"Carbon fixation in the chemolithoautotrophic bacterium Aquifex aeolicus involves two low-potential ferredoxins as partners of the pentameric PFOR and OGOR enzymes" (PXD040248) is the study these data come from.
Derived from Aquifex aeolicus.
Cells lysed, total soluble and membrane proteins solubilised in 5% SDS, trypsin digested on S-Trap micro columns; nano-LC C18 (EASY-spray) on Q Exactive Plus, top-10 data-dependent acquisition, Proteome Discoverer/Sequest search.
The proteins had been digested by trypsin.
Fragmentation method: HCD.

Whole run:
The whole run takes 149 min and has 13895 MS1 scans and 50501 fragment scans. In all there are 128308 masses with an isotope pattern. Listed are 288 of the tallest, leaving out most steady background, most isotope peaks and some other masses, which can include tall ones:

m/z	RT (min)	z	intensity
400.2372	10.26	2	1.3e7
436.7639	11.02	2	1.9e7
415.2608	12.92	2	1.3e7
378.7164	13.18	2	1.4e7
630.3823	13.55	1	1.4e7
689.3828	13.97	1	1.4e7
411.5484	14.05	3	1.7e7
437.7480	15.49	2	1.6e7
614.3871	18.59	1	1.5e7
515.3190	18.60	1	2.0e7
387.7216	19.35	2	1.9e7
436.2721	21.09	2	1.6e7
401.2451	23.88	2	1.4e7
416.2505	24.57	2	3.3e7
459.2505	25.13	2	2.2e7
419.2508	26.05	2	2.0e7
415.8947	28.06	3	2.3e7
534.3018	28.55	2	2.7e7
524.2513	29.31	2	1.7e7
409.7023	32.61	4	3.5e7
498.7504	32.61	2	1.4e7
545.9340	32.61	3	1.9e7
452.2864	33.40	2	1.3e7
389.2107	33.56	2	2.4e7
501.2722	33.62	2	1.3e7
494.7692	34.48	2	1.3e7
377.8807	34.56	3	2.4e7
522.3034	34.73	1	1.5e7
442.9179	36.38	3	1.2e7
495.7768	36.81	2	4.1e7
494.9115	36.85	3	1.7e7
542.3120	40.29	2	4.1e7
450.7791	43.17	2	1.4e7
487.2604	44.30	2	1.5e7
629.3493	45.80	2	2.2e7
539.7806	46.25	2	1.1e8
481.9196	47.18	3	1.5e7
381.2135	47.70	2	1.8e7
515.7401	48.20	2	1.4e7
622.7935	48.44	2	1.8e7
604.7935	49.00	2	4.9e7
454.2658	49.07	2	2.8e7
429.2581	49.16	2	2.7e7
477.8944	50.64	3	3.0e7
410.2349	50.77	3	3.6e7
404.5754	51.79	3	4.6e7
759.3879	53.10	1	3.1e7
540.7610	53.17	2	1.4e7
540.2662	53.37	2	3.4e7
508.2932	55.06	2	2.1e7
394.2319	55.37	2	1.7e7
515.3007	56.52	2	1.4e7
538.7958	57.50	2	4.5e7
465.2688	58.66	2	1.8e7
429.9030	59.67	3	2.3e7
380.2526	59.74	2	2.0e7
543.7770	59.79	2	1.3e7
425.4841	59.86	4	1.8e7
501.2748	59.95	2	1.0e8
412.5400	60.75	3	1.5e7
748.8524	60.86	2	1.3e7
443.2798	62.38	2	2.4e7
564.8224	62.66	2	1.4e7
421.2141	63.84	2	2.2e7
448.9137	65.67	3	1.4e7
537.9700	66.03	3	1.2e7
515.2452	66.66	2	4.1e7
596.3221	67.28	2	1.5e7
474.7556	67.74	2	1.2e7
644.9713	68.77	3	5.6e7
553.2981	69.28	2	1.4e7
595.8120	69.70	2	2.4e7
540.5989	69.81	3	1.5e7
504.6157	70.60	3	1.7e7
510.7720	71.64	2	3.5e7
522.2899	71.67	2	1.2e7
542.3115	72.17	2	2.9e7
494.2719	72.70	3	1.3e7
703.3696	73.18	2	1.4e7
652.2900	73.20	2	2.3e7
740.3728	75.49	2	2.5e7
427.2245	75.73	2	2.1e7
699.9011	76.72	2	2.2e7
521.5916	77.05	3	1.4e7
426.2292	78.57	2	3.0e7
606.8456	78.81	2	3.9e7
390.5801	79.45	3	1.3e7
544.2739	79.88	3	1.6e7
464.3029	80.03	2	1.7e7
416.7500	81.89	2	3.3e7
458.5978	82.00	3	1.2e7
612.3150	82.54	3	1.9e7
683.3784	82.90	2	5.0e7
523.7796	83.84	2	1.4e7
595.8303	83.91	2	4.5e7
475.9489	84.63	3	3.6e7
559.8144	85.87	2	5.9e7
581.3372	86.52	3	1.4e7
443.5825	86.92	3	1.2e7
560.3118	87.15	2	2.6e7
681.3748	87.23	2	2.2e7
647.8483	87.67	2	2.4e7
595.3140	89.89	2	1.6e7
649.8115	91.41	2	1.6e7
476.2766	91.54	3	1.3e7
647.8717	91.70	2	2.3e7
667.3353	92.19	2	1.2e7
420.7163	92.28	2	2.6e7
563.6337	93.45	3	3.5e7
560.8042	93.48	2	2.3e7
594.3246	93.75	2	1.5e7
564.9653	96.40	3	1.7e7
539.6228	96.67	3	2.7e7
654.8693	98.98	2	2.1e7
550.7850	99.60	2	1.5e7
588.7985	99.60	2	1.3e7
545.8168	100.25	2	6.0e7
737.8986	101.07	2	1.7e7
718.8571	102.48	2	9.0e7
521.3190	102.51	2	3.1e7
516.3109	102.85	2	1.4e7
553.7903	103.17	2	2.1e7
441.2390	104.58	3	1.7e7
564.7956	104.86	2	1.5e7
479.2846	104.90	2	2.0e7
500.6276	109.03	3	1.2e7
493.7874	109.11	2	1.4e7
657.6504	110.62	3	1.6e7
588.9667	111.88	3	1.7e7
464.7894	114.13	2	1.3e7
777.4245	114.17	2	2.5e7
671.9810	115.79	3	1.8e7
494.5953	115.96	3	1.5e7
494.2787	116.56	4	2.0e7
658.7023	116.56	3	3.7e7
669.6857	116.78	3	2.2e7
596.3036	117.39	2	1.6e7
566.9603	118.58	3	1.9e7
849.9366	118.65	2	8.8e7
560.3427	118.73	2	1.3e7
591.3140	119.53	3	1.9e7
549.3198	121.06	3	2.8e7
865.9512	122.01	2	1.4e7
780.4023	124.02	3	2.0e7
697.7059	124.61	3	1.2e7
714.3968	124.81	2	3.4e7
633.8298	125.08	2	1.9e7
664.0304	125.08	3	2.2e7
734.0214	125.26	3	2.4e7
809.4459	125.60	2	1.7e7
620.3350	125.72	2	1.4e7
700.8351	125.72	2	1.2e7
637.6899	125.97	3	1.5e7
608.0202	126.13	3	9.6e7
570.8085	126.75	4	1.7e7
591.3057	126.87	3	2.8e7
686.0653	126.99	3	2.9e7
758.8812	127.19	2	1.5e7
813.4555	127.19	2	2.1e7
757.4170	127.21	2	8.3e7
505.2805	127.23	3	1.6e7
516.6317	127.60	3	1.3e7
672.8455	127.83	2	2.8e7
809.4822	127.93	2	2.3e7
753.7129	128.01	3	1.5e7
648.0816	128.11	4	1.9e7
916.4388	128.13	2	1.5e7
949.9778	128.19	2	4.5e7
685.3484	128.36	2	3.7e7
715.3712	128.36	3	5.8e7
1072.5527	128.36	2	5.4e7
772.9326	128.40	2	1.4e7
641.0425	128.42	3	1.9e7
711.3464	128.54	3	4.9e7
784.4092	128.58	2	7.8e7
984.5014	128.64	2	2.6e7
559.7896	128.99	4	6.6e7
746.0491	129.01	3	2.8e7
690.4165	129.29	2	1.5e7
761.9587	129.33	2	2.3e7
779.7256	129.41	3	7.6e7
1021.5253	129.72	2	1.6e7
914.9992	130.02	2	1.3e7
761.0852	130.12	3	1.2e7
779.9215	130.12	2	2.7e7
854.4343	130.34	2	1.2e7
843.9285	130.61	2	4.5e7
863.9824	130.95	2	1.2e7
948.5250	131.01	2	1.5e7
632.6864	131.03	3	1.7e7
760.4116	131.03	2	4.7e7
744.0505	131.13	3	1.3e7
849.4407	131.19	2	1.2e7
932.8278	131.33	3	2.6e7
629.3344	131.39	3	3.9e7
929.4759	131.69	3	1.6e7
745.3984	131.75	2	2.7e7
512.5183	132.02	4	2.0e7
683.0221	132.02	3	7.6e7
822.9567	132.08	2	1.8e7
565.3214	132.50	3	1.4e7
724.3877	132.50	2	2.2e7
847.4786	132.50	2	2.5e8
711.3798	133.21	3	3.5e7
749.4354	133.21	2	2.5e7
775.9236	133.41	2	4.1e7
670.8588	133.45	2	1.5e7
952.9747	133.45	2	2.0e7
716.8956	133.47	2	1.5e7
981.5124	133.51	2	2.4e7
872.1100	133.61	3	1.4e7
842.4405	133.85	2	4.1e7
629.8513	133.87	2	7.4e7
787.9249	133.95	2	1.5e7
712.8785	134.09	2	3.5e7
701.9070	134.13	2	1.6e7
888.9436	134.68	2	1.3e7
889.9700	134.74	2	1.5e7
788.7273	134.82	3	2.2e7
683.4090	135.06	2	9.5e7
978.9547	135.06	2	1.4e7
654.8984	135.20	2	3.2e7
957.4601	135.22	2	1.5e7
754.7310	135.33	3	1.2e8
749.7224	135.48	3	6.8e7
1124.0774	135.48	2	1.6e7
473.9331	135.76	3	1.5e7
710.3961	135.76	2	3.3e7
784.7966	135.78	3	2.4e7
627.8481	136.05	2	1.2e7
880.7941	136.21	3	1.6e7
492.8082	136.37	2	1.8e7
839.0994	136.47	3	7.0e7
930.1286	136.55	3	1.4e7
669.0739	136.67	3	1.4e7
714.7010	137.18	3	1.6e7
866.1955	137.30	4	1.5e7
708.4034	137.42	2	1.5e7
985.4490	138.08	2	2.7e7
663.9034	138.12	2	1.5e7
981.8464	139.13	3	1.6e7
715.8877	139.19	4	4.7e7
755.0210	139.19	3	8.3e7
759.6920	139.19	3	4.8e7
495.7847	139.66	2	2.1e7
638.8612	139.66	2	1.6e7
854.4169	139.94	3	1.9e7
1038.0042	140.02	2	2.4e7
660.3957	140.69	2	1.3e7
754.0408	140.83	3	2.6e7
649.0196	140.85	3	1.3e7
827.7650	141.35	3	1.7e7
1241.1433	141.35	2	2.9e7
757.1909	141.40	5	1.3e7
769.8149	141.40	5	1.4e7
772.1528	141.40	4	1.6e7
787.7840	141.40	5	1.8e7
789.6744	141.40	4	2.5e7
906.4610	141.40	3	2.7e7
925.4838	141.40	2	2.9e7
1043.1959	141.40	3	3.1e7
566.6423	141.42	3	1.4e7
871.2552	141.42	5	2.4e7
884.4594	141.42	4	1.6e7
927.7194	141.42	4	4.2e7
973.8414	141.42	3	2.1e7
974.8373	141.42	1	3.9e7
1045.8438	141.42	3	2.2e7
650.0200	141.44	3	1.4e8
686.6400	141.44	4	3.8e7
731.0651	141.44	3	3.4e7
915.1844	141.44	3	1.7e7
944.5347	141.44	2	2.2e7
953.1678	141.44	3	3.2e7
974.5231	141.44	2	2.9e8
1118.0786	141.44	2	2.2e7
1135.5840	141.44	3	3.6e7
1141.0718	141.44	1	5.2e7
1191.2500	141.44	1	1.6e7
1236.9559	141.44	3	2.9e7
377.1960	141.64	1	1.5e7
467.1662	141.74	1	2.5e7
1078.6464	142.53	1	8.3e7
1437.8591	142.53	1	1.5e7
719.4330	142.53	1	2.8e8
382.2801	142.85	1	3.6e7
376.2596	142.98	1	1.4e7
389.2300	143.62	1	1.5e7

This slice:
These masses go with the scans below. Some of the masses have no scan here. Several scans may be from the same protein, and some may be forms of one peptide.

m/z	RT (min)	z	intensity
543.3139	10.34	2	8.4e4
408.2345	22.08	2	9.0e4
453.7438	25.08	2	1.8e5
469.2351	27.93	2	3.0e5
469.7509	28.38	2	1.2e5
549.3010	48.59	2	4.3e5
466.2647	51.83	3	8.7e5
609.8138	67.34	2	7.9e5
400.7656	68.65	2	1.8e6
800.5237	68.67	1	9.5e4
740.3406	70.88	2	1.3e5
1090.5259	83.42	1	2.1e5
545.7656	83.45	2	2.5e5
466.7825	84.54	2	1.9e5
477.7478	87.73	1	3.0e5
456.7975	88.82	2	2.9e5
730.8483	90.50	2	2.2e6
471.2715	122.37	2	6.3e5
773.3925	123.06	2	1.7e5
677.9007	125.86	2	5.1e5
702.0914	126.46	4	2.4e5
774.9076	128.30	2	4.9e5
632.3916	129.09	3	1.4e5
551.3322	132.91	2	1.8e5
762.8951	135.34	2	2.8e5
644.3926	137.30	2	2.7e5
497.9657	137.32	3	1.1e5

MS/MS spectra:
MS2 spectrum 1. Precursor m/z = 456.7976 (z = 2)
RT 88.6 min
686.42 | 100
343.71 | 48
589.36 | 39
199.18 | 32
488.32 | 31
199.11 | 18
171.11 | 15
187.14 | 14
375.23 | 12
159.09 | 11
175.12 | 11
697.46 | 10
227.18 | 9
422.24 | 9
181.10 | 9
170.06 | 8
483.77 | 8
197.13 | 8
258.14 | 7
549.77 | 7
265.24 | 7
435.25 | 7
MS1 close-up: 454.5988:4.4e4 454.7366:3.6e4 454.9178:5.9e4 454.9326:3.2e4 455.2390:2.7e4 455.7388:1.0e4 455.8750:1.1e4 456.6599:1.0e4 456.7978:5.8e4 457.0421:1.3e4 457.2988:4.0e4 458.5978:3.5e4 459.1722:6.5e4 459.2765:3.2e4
Top candidate: ILPTILSR, probability 98%
Protein: DNA polymerase III subunit gamma/tau (dnaX, O67707)
Assignments: y1 175.12; y3 375.23; y4 488.32; y5 589.36; y6 686.42; y6++ 343.71; b2 227.18; a2 199.18; int PT-CO 171.11; int PT-H2O 181.10; int PT 199.11

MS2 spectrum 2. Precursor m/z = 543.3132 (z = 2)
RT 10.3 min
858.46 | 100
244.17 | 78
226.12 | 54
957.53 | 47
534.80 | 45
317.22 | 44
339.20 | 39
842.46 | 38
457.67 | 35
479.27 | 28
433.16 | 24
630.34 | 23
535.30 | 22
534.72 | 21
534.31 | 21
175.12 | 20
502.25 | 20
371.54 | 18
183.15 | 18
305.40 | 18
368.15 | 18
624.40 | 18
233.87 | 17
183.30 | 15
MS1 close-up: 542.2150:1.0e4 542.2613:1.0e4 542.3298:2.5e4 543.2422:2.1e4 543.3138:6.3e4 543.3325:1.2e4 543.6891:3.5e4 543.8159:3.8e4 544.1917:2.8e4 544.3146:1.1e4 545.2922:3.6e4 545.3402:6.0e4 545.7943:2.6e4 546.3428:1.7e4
Top candidate: KVEVKEEPK, probability 99%
Protein: DNA polymerase III subunit gamma/tau (dnaX, O67707)
Assignments: y2 244.17; y4 502.25; y5 630.34; y7 858.46; y8 957.53; y8++ 479.27; b7 842.46; b3-H2O 339.20; precursor-H2O++ 534.31; precursor-NH3++ 534.80

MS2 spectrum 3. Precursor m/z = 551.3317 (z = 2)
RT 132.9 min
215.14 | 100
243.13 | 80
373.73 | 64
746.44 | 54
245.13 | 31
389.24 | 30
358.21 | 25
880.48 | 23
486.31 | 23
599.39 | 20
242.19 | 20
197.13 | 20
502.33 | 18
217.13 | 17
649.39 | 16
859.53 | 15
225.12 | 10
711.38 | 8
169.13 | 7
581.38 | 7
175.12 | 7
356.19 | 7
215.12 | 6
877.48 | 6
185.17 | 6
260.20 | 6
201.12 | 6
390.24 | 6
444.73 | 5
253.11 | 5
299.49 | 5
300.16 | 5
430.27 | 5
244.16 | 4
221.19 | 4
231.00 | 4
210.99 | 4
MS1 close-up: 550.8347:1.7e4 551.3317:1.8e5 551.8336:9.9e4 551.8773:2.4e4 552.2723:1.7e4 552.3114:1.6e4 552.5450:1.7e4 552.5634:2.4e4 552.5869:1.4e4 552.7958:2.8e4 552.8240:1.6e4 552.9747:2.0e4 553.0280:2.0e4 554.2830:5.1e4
Top candidate: EILPFIKLE, probability 95%
Protein: NYN domain-containing protein (aq_430, O66744)
Assignments: y3 389.24; y4 502.33; y5 649.39; y6 746.44; y6++ 373.73; y7 859.53; y7++ 430.27; b2 243.13; b2-H2O 225.12; a2 215.14; int PF-CO 217.13; int IK 242.19; int PF 245.13; int LPF 358.21; int PFIK 486.31; int PFIKL 599.39

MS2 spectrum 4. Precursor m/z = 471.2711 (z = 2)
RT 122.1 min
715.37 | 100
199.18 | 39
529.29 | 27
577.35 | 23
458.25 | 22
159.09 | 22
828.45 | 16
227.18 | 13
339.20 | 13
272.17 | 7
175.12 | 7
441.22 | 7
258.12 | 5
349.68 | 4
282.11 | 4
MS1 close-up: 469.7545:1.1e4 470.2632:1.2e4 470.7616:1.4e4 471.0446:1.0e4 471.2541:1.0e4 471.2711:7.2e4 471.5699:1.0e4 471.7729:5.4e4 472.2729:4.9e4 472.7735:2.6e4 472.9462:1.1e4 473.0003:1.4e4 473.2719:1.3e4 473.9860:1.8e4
Top candidate: ILWAPWR, probability 99%
Protein: HIT domain-containing protein (aq_2159, O67912)
Assignments: y1 175.12; y3 458.25; y4 529.29; y5 715.37; y6 828.45; b2 227.18; y3-NH3 441.22; y5-NH3++ 349.68; a2 199.18; int WA 258.12; imm W 159.09

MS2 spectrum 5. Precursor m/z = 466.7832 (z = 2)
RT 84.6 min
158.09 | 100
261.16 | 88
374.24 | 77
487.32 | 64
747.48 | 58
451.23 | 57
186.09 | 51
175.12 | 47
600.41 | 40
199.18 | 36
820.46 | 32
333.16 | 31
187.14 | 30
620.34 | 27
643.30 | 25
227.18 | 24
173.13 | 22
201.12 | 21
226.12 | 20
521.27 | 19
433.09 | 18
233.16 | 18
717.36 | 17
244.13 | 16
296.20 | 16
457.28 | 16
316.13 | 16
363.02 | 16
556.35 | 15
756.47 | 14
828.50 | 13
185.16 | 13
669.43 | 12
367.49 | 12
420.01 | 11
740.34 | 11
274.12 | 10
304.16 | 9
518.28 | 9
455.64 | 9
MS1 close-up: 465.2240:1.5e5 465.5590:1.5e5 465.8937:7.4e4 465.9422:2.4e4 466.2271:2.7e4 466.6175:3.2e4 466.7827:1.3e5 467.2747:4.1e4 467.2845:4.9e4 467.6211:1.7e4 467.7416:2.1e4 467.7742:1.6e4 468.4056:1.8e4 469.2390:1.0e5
Top candidate: NAFIILNK, probability 99%
Protein: HIT domain-containing protein (aq_2159, O67912)
Assignments: y2 261.16; y3 374.24; y4 487.32; y5 600.41; y6 747.48; b2 186.09; b3 333.16; y2-NH3 244.13; b3-NH3 316.13; a2 158.09; int II-CO 199.18; int II 227.18

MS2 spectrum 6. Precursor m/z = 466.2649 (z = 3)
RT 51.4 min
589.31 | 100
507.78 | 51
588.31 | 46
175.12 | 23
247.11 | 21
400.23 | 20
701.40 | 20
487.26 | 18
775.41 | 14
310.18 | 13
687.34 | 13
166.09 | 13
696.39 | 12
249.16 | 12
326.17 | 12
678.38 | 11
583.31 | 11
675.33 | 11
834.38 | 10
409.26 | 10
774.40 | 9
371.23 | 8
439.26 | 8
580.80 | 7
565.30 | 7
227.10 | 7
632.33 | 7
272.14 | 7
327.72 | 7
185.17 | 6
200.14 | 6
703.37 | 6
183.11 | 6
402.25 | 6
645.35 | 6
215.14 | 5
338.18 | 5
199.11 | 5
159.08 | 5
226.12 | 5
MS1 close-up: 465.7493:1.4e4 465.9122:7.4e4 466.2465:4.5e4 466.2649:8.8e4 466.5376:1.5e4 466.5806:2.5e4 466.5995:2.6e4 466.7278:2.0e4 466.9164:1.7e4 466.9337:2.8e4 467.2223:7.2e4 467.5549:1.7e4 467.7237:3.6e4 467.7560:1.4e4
Top candidate: EKPEVIITSPQR, probability 99%
Protein: Phosphoglycerate mutase (gpmA, O67630)
Assignments: y1 175.12; y3 400.23; y4 487.26; y5 588.31; y6 701.40; b5 583.31; b6 696.39; b5-H2O 565.30; b6-H2O 678.38; int PEV 326.17; int PEVI 439.26

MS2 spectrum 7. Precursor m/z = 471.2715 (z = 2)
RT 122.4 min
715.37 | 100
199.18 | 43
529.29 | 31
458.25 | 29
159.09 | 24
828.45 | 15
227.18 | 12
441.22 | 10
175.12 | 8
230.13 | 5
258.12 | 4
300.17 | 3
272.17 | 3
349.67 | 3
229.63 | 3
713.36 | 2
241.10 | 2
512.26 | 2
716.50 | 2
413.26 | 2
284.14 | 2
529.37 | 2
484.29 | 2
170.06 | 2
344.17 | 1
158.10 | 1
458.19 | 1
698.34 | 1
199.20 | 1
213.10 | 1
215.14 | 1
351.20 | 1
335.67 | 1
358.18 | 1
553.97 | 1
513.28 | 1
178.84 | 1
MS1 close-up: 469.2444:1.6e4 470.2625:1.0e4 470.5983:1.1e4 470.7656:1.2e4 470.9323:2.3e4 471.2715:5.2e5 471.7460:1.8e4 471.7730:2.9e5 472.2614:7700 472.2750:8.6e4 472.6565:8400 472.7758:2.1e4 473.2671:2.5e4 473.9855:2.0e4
The same precursor as scan 4 and at about the same time. The peaks in common include scan 4's b2, y1, y3, y4, y5 and y6.
Top candidate: ILWAPWR, probability 99%
Protein: HIT domain-containing protein (aq_2159, O67912)
Assignments: y1 175.12; y3 458.25; y4 529.29; y5 715.37; y5++ 358.18; y6 828.45; b2 227.18; b3 413.26; b4 484.29; y2-NH3 344.17; y3-NH3 441.22; y4-NH3 512.26; y5-NH3 698.34; y5-NH3++ 349.67; a2 199.18; int WA-CO 230.13; int WA 258.12; int LW-CO 272.17; int PW 284.14; int LW 300.17; imm W 159.09

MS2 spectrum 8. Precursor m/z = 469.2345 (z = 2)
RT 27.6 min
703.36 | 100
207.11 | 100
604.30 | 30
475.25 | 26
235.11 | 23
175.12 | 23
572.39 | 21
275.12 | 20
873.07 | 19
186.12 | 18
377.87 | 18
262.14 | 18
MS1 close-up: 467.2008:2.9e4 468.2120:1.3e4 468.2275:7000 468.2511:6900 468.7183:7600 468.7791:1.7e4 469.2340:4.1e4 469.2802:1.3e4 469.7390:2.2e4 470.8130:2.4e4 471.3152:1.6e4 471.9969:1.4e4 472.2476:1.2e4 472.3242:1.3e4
Top candidate: AYVENVDK, probability 99%
Protein: HIT domain-containing protein (aq_2159, O67912)
Assignments: y2 262.14; y4 475.25; y5 604.30; y6 703.36; b2 235.11; a2 207.11

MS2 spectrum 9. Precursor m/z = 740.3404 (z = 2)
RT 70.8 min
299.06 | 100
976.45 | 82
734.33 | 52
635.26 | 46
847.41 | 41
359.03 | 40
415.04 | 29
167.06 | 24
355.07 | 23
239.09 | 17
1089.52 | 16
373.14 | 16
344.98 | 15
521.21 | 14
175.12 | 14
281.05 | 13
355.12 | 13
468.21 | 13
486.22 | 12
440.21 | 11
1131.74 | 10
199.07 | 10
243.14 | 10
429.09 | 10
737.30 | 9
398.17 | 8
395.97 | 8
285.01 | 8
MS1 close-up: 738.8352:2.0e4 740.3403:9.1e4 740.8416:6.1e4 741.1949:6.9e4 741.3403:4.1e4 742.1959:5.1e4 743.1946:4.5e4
Top candidate: ESSSIELVNAC(cam)DR, probability 99%
Protein: NYN domain-containing protein (aq_430, O66744)
Assignments: y1 175.12; y4 521.21; y5 635.26; y6 734.33; y7 847.41; y8 976.45; y9 1089.52; b2-H2O 199.07; b4-H2O 373.14; b5-H2O 486.22; int IE 243.14

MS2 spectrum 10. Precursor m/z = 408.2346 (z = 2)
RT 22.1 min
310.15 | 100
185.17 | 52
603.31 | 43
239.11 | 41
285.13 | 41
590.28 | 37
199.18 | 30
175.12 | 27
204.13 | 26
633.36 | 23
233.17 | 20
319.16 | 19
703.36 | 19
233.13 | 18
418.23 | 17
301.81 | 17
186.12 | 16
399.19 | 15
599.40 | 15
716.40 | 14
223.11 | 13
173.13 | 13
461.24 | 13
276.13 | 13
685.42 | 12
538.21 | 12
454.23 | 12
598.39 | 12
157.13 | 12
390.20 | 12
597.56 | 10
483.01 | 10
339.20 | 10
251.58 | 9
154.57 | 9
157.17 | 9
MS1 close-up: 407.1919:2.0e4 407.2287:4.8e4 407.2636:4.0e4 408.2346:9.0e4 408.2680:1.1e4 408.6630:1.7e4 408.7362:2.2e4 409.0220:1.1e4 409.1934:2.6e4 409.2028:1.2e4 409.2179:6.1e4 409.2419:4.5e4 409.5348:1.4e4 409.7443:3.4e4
Top candidate: VLNAVDGK, probability 99%
Protein: DNA polymerase III subunit gamma/tau (dnaX, O67707)
Assignments: y2 204.13; y3 319.16; y4 418.23; y6 603.31; y7 716.40; y2-H2O 186.12; a2 185.17

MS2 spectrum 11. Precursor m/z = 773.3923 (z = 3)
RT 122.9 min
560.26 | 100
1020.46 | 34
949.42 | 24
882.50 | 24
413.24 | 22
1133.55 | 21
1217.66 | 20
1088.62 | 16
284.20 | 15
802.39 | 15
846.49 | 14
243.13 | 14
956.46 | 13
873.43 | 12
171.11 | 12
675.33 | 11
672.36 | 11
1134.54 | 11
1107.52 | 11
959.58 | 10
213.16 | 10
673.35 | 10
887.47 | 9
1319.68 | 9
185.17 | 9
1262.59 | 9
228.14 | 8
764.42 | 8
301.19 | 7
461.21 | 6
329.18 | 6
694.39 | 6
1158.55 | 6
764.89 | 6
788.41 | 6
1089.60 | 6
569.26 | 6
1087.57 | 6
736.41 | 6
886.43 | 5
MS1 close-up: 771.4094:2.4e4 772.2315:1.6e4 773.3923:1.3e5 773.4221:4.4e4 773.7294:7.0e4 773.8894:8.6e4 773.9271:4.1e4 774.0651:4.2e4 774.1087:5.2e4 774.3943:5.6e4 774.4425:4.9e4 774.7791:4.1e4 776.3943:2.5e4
Top candidate: unidentified

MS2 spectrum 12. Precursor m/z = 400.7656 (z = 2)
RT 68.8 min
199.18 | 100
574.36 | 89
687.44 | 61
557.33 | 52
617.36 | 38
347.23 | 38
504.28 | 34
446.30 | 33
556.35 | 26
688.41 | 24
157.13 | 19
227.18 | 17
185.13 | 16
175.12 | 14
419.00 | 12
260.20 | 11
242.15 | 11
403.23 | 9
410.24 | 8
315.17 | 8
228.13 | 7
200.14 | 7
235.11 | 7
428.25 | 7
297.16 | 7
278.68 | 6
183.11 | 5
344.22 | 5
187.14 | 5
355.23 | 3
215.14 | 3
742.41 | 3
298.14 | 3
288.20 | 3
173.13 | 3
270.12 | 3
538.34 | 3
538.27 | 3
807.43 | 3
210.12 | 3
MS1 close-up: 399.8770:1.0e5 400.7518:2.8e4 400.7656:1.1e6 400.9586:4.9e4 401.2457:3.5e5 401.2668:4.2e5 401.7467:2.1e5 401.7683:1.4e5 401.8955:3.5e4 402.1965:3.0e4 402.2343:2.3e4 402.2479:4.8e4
Top candidate: LLQVSLK, probability 99%
Protein: HIT domain-containing protein (aq_2159, O67912)
Assignments: y2 260.20; y3 347.23; y4 446.30; y5 574.36; y6 687.44; y6++ 344.22; b2 227.18; b3 355.23; y4-NH3++ 215.14; y5-H2O 556.35; y5-NH3 557.33; y5-H2O++ 278.68; a2 199.18; int QV-CO 200.14; int QV 228.13; int LQ 242.15; int QVS-H2O 297.16; int QVS 315.17

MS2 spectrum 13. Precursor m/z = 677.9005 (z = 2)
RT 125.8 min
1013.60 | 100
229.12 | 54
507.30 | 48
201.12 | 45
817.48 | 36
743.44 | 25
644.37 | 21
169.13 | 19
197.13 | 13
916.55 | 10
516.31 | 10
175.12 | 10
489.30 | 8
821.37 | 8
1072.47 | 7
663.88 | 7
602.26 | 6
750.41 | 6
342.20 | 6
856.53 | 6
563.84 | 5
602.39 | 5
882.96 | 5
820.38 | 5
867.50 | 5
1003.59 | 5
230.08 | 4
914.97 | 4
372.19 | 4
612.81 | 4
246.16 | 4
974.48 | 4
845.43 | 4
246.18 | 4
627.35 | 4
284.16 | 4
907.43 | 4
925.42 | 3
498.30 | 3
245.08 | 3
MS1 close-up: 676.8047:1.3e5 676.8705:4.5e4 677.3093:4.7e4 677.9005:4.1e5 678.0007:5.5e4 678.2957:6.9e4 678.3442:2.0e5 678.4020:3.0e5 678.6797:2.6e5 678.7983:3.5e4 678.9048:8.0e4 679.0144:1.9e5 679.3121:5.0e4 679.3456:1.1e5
Top candidate: DIIPVSQLGSVVK, probability 99%
Protein: DNA polymerase III subunit gamma/tau (dnaX, O67707)
Assignments: y2 246.18; y5 489.30; y6 602.39; y8 817.48; y9 916.55; y10 1013.60; y10++ 507.30; y11++ 563.84; b2 229.12; b3 342.20; y10-H2O++ 498.30; a2 201.12; int PV-CO 169.13; int PV 197.13; int PVS 284.16

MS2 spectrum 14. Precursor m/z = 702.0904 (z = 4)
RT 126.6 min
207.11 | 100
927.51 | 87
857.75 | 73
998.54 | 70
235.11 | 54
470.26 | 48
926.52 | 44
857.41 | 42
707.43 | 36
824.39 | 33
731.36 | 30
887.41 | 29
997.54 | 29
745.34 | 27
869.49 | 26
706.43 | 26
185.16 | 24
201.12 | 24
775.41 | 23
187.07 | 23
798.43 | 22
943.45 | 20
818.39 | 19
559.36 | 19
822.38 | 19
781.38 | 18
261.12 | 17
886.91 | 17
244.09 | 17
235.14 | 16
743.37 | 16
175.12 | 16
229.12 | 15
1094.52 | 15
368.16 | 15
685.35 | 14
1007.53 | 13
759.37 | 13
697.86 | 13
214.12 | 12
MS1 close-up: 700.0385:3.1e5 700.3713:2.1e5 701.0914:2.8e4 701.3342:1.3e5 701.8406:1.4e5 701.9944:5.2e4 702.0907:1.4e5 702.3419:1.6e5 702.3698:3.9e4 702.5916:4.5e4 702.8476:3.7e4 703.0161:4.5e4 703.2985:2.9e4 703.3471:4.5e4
Top candidate: AYVENVDKIEGC(cam)FLC(cam)HALSQPPEK via the M+1 peak, probability 90%
Protein: HIT domain-containing protein (aq_2159, O67912)
Assignments: y4 470.26; y6 685.35; y7 798.43; y8 869.49; y14++ 822.38; y15++ 886.91; y16++ 943.45; y19+++ 743.37; y20+++ 781.38; y21+++ 824.39; y22+++ 857.41; b2 235.11; a2 207.11; y22+++ M+1 857.75; y15++ M+1 887.41

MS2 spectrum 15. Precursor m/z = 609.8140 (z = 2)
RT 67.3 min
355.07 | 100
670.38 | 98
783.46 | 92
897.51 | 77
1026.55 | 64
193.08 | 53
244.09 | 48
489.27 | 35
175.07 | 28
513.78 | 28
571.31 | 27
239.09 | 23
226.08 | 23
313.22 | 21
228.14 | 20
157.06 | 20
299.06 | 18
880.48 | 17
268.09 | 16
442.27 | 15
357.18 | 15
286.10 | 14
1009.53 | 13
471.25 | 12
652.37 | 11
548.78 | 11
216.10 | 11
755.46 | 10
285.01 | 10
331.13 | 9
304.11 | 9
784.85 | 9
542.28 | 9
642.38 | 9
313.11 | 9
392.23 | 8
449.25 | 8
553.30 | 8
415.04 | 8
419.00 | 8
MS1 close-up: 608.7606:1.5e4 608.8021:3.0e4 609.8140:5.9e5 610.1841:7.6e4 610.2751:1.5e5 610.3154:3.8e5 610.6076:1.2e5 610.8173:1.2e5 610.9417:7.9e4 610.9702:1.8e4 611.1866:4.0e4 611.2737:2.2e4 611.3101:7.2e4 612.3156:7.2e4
Top candidate: KAIEEVLNESS, probability 99%
Protein: HIT domain-containing protein (aq_2159, O67912)
Assignments: y2 193.08; b3 313.22; b4 442.27; b5 571.31; b6 670.38; b7 783.46; b7++ 392.23; b8 897.51; b8++ 449.25; b9 1026.55; b9++ 513.78; y2-H2O 175.07; y3-H2O 304.11; b5-H2O 553.30; b6-H2O 652.37; b8-NH3 880.48; b9-NH3 1009.53; b10-NH3++ 548.78; a6 642.38; a7 755.46; int NE-CO 216.10; int NE-H2O 226.08; int LN 228.14; int NE 244.09; int NES-H2O 313.11; int NES 331.13; int LNE 357.18

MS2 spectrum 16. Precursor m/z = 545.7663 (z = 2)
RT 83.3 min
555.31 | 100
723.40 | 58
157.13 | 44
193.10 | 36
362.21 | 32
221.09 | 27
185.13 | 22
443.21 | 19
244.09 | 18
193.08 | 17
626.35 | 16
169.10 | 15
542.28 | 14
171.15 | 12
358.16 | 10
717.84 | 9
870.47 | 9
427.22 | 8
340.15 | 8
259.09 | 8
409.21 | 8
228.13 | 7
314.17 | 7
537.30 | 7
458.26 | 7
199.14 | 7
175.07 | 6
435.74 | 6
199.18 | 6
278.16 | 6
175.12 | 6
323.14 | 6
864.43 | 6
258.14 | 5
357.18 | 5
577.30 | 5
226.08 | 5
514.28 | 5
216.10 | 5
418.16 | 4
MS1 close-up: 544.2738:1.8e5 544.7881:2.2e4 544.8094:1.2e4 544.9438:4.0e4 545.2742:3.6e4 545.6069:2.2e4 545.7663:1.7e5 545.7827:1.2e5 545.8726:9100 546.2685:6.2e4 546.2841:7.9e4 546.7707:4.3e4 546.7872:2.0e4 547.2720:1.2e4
Against scan 15, this peptide measures about 128.10 Da lighter. Shared peaks include that scan's y2. Shifted by that mass: that scan's b3 to 185.13 (b2 here), b4 to 314.17 (b3 here), b5 to 443.21 (b4 here), b6 to 542.28 (b5 here).
Top candidate: AIEEVLNESS, probability 85%
Protein: HIT domain-containing protein (aq_2159, O67912)
Assignments: y2 193.08; b2 185.13; b3 314.17; b4 443.21; b5 542.28; y2-H2O 175.07; y4-H2O 418.16; a2 157.13; int EEV-H2O 340.15; int LNE 357.18; int EEV 358.16
Probably mixed in: GYFPAPPVDK [z=2] - b2 221.09; y5 555.31; y6 626.35; y7 723.40; y8 870.47

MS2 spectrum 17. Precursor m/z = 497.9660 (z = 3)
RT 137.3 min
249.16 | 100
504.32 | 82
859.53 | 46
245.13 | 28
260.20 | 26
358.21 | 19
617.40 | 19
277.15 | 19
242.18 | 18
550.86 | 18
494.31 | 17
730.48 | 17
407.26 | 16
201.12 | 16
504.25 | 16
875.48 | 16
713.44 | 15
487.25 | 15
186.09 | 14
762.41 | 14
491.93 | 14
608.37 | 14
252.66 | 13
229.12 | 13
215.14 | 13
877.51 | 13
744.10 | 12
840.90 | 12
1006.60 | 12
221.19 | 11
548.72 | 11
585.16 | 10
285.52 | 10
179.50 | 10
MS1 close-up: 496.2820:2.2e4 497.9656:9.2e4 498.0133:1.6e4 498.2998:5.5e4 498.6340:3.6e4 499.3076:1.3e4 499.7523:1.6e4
Top candidate: YIDLKEILPFIK, probability 99%
Protein: NYN domain-containing protein (aq_430, O66744)
Assignments: y2 260.20; y3 407.26; y4 504.32; y4++ 252.66; y5 617.40; y6 730.48; y7 859.53; y8++ 494.31; y9++ 550.86; y10++ 608.37; b2 277.15; b6 762.41; b7 875.48; y2-H2O 242.18; b4-H2O 487.25; a2 249.16; int ID-CO 201.12; int ID 229.12; int PF 245.13; int LPF 358.21

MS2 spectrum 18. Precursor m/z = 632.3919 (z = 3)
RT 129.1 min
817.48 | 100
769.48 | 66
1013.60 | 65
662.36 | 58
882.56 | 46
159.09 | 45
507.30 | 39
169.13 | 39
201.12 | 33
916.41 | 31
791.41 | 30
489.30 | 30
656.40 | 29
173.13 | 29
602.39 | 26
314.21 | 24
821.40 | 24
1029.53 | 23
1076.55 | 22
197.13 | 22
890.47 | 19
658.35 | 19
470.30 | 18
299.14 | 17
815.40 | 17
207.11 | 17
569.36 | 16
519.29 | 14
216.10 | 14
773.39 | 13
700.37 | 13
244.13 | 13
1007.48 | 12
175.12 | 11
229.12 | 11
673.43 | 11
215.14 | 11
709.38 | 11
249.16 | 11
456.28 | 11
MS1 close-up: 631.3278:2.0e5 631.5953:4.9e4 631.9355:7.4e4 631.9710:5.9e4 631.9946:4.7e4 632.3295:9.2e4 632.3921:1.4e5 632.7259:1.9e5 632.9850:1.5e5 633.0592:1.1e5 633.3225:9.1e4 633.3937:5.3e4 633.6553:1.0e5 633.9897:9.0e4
Compared with scan 13, this peptide measures about 540.37 Da heavier. Recurring here: scan 13's y5, y6, y8, y10 and y10++. Shifted by that mass: scan 13's b2 to 769.48 (b7 here), b3 to 882.56 (b8 here).
Top candidate: SLIVKDIIPVSQLGSVVK, probability 99%
Protein: DNA polymerase III subunit gamma/tau (dnaX, O67707)
Assignments: y3++ 173.13; y5 489.30; y6 602.39; y8 817.48; y10 1013.60; y10++ 507.30; b2 201.12; b3 314.21; b6 656.40; b7 769.48; b8 882.56; int PV-CO 169.13; int PV 197.13; int SQ 216.10; int DI 229.12; int KD 244.13; int IVKD 456.28; int KDII 470.30
Probably mixed in: MKEFWVWVEPFDRK [z=3] - y5 662.36; y6 791.41; b6 821.40; y7 890.47; b7 1007.48; y8 1076.55

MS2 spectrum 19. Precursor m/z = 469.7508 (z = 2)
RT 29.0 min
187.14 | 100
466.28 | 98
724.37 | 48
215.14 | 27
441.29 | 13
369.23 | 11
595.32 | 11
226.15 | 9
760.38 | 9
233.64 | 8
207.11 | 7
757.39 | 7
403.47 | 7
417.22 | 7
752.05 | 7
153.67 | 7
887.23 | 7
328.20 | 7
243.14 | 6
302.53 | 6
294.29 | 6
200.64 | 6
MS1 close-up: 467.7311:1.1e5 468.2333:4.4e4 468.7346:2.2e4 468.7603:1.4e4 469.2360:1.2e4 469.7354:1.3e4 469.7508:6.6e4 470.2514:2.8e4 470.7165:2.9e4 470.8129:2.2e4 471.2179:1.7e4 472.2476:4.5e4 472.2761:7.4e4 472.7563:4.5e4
Top candidate: TLEEPPPR, probability 99%
Protein: DNA polymerase III subunit gamma/tau (dnaX, O67707)
Assignments: y3 369.23; y4 466.28; y4++ 233.64; y5 595.32; y6 724.37; b2 215.14; a2 187.14; int LE 243.14

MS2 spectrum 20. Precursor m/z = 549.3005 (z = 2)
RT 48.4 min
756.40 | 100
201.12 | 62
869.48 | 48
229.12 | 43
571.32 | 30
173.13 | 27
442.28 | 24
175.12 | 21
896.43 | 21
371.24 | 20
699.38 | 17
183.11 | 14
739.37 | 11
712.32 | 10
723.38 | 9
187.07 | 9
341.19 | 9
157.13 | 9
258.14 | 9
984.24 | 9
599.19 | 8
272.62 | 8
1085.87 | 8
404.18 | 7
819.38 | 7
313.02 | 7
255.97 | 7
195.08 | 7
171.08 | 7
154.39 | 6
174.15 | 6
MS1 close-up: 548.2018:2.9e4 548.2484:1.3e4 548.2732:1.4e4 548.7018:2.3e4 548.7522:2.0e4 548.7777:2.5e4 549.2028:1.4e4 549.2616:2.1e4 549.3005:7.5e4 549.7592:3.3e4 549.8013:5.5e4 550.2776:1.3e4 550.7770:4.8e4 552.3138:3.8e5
Top candidate: EVIGQEAPVR, probability 99%
Protein: DNA polymerase III subunit gamma/tau (dnaX, O67707)
Assignments: y1 175.12; y3 371.24; y4 442.28; y5 571.32; y6 699.38; y7 756.40; y8 869.48; b2 229.12; y6-H2O++ 341.19; y7-NH3 739.37; a2 201.12

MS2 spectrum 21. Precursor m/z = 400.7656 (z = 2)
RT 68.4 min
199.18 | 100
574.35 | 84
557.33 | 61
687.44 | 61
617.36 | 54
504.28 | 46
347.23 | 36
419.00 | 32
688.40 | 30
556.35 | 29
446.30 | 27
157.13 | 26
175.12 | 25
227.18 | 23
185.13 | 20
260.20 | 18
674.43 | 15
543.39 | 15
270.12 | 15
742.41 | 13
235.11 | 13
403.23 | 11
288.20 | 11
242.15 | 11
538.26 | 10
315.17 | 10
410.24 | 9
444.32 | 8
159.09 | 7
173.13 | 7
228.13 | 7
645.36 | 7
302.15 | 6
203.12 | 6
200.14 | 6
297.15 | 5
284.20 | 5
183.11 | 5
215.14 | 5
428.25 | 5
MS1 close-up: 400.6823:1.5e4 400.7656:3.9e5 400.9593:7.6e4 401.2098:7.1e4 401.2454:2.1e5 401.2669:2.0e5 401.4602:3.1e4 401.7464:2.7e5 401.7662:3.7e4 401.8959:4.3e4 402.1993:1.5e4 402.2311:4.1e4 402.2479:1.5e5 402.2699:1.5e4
Same precursor as scan 12 and at about the same time. The peaks in common include scan 12's b2, y2, y3, y4, y5 and y6.
Top candidate: LLQVSLK, probability 99%
Protein: HIT domain-containing protein (aq_2159, O67912)
Assignments: y2 260.20; y3 347.23; y4 446.30; y5 574.35; y6 687.44; b2 227.18; y4-NH3++ 215.14; y5-H2O 556.35; y5-NH3 557.33; a2 199.18; int QV-CO 200.14; int QV 228.13; int LQ 242.15; int QVS-H2O 297.15; int QVS 315.17; int LQVS 428.25

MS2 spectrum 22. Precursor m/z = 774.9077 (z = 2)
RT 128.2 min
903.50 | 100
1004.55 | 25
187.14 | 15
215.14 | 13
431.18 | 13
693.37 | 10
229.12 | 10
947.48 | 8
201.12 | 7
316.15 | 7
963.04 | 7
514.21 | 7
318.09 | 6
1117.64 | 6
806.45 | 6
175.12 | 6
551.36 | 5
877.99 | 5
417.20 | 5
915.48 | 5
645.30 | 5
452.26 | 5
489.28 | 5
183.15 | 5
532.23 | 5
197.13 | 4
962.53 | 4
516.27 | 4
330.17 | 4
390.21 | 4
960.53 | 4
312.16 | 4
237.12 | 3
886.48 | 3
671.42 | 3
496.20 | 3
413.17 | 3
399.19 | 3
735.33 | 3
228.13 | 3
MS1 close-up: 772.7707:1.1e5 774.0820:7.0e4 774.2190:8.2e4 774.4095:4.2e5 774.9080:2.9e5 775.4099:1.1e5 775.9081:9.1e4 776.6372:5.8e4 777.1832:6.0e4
Top candidate: LDSDLTPLGFVQSR via the M+1 peak, probability 99%
Protein: Phosphoglycerate mutase (gpmA, O67630)
Assignments: y1 175.12; y3 390.21; y4 489.28; y6 693.37; y7 806.45; y8 903.50; y8++ 452.26; y9 1004.55; y10 1117.64; b2 229.12; b3 316.15; b4 431.18; b6 645.30; y8-NH3 886.48; b4-H2O 413.17; a2 201.12; int LT-CO 187.14; int LT-H2O 197.13; int LT 215.14; int VQ 228.13; int DLT-H2O 312.16; int DSD 318.09; int DLT 330.17; int SDLT 417.20

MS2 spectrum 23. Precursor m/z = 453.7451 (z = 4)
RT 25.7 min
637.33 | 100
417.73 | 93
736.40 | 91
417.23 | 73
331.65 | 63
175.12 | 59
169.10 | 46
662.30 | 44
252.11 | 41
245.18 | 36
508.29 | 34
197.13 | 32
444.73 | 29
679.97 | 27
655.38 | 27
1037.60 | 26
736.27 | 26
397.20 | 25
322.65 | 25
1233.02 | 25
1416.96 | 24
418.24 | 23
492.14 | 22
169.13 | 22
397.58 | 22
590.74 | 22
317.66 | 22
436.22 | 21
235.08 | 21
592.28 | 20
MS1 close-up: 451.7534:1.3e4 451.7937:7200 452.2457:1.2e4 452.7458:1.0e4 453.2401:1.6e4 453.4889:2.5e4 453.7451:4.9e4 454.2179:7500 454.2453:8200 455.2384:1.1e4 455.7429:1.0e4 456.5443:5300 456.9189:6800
Top candidate: unassigned

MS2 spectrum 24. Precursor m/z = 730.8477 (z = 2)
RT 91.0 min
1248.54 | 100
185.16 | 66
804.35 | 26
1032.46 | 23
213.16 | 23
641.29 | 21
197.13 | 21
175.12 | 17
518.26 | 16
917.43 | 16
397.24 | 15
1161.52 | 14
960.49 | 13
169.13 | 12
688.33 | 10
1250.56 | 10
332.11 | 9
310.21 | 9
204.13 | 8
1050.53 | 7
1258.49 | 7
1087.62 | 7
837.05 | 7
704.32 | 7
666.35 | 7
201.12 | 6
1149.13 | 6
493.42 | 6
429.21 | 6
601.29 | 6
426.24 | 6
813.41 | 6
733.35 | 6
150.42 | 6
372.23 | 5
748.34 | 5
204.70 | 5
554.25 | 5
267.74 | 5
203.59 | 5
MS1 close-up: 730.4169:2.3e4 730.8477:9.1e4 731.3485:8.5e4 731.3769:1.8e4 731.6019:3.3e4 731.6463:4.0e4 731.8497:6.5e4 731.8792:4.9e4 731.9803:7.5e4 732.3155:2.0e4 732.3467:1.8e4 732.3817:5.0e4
Top candidate: VISEDLYSTYDR, probability 99%
Protein: HIT domain-containing protein (aq_2159, O67912)
Assignments: y1 175.12; y4 554.25; y5 641.29; y6 804.35; y7 917.43; y8 1032.46; y9 1161.52; y10 1248.54; b2 213.16; a2 185.16; int IS 201.12; int SED 332.11

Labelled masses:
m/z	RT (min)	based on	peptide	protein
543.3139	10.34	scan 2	KVEVKEEPK	dnaX
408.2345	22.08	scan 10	VLNAVDGK	dnaX
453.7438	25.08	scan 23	no label	-
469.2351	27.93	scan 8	AYVENVDK	HIT domain-containing protein (O67912)
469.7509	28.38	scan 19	TLEEPPPR	dnaX
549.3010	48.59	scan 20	EVIGQEAPVR	dnaX
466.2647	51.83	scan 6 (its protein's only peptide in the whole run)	EKPEVIITSPQR	gpmA (rests on one peptide)
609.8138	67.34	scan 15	KAIEEVLNESS	HIT domain-containing protein (O67912)
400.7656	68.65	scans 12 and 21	LLQVSLK	HIT domain-containing protein (O67912)
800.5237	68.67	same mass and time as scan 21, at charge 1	LLQVSLK	HIT domain-containing protein (O67912)
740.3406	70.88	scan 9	ESSSIELVNAC(cam)DR	NYN domain-containing protein (O66744)
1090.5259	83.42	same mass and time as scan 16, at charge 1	AIEEVLNESS	HIT domain-containing protein (O67912)
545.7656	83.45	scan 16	AIEEVLNESS	HIT domain-containing protein (O67912)
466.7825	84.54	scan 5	NAFIILNK	HIT domain-containing protein (O67912)
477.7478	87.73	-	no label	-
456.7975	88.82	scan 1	ILPTILSR	dnaX
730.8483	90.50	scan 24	VISEDLYSTYDR	HIT domain-containing protein (O67912)
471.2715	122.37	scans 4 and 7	ILWAPWR	HIT domain-containing protein (O67912)
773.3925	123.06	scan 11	no label	-
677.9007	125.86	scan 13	DIIPVSQLGSVVK	dnaX
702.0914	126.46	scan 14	AYVENVDKIEGC(cam)FLC(cam)HALSQPPEK via the M+1 peak	HIT domain-containing protein (O67912)
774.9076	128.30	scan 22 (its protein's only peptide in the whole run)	LDSDLTPLGFVQSR via the M+1 peak	gpmA (rests on one peptide)
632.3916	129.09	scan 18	SLIVKDIIPVSQLGSVVK	dnaX
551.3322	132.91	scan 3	EILPFIKLE	NYN domain-containing protein (O66744)
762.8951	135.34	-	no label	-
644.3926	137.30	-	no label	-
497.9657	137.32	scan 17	YIDLKEILPFIK	NYN domain-containing protein (O66744)

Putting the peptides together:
- Scans 1, 2, 10, 13, 18, 19 and 20: 7 peptides of DNA polymerase III subunit gamma/tau (dnaX, O67707). These scans cover residues 17-26, 142-149, 162-169, 352-369, 377-385 and 402-409 of its 473 residues.
- Scans 3, 9 and 17: 3 peptides of NYN domain-containing protein (aq_430, O66744). These scans cover residues 157-183 of its 183 residues.
- Scans 4, 5, 7, 8, 12, 14, 15, 16, 21 and 24: 8 peptides of HIT domain-containing protein (aq_2159, O67912). These scans cover residues 26-32, 34-57, 69-76, 109-115, 167-178 and 181-191 of its 191 residues.
- Scans 6 and 22: 2 peptides of Phosphoglycerate mutase (gpmA, O67630). These scans cover residues 41-54 and 63-74 of its 220 residues.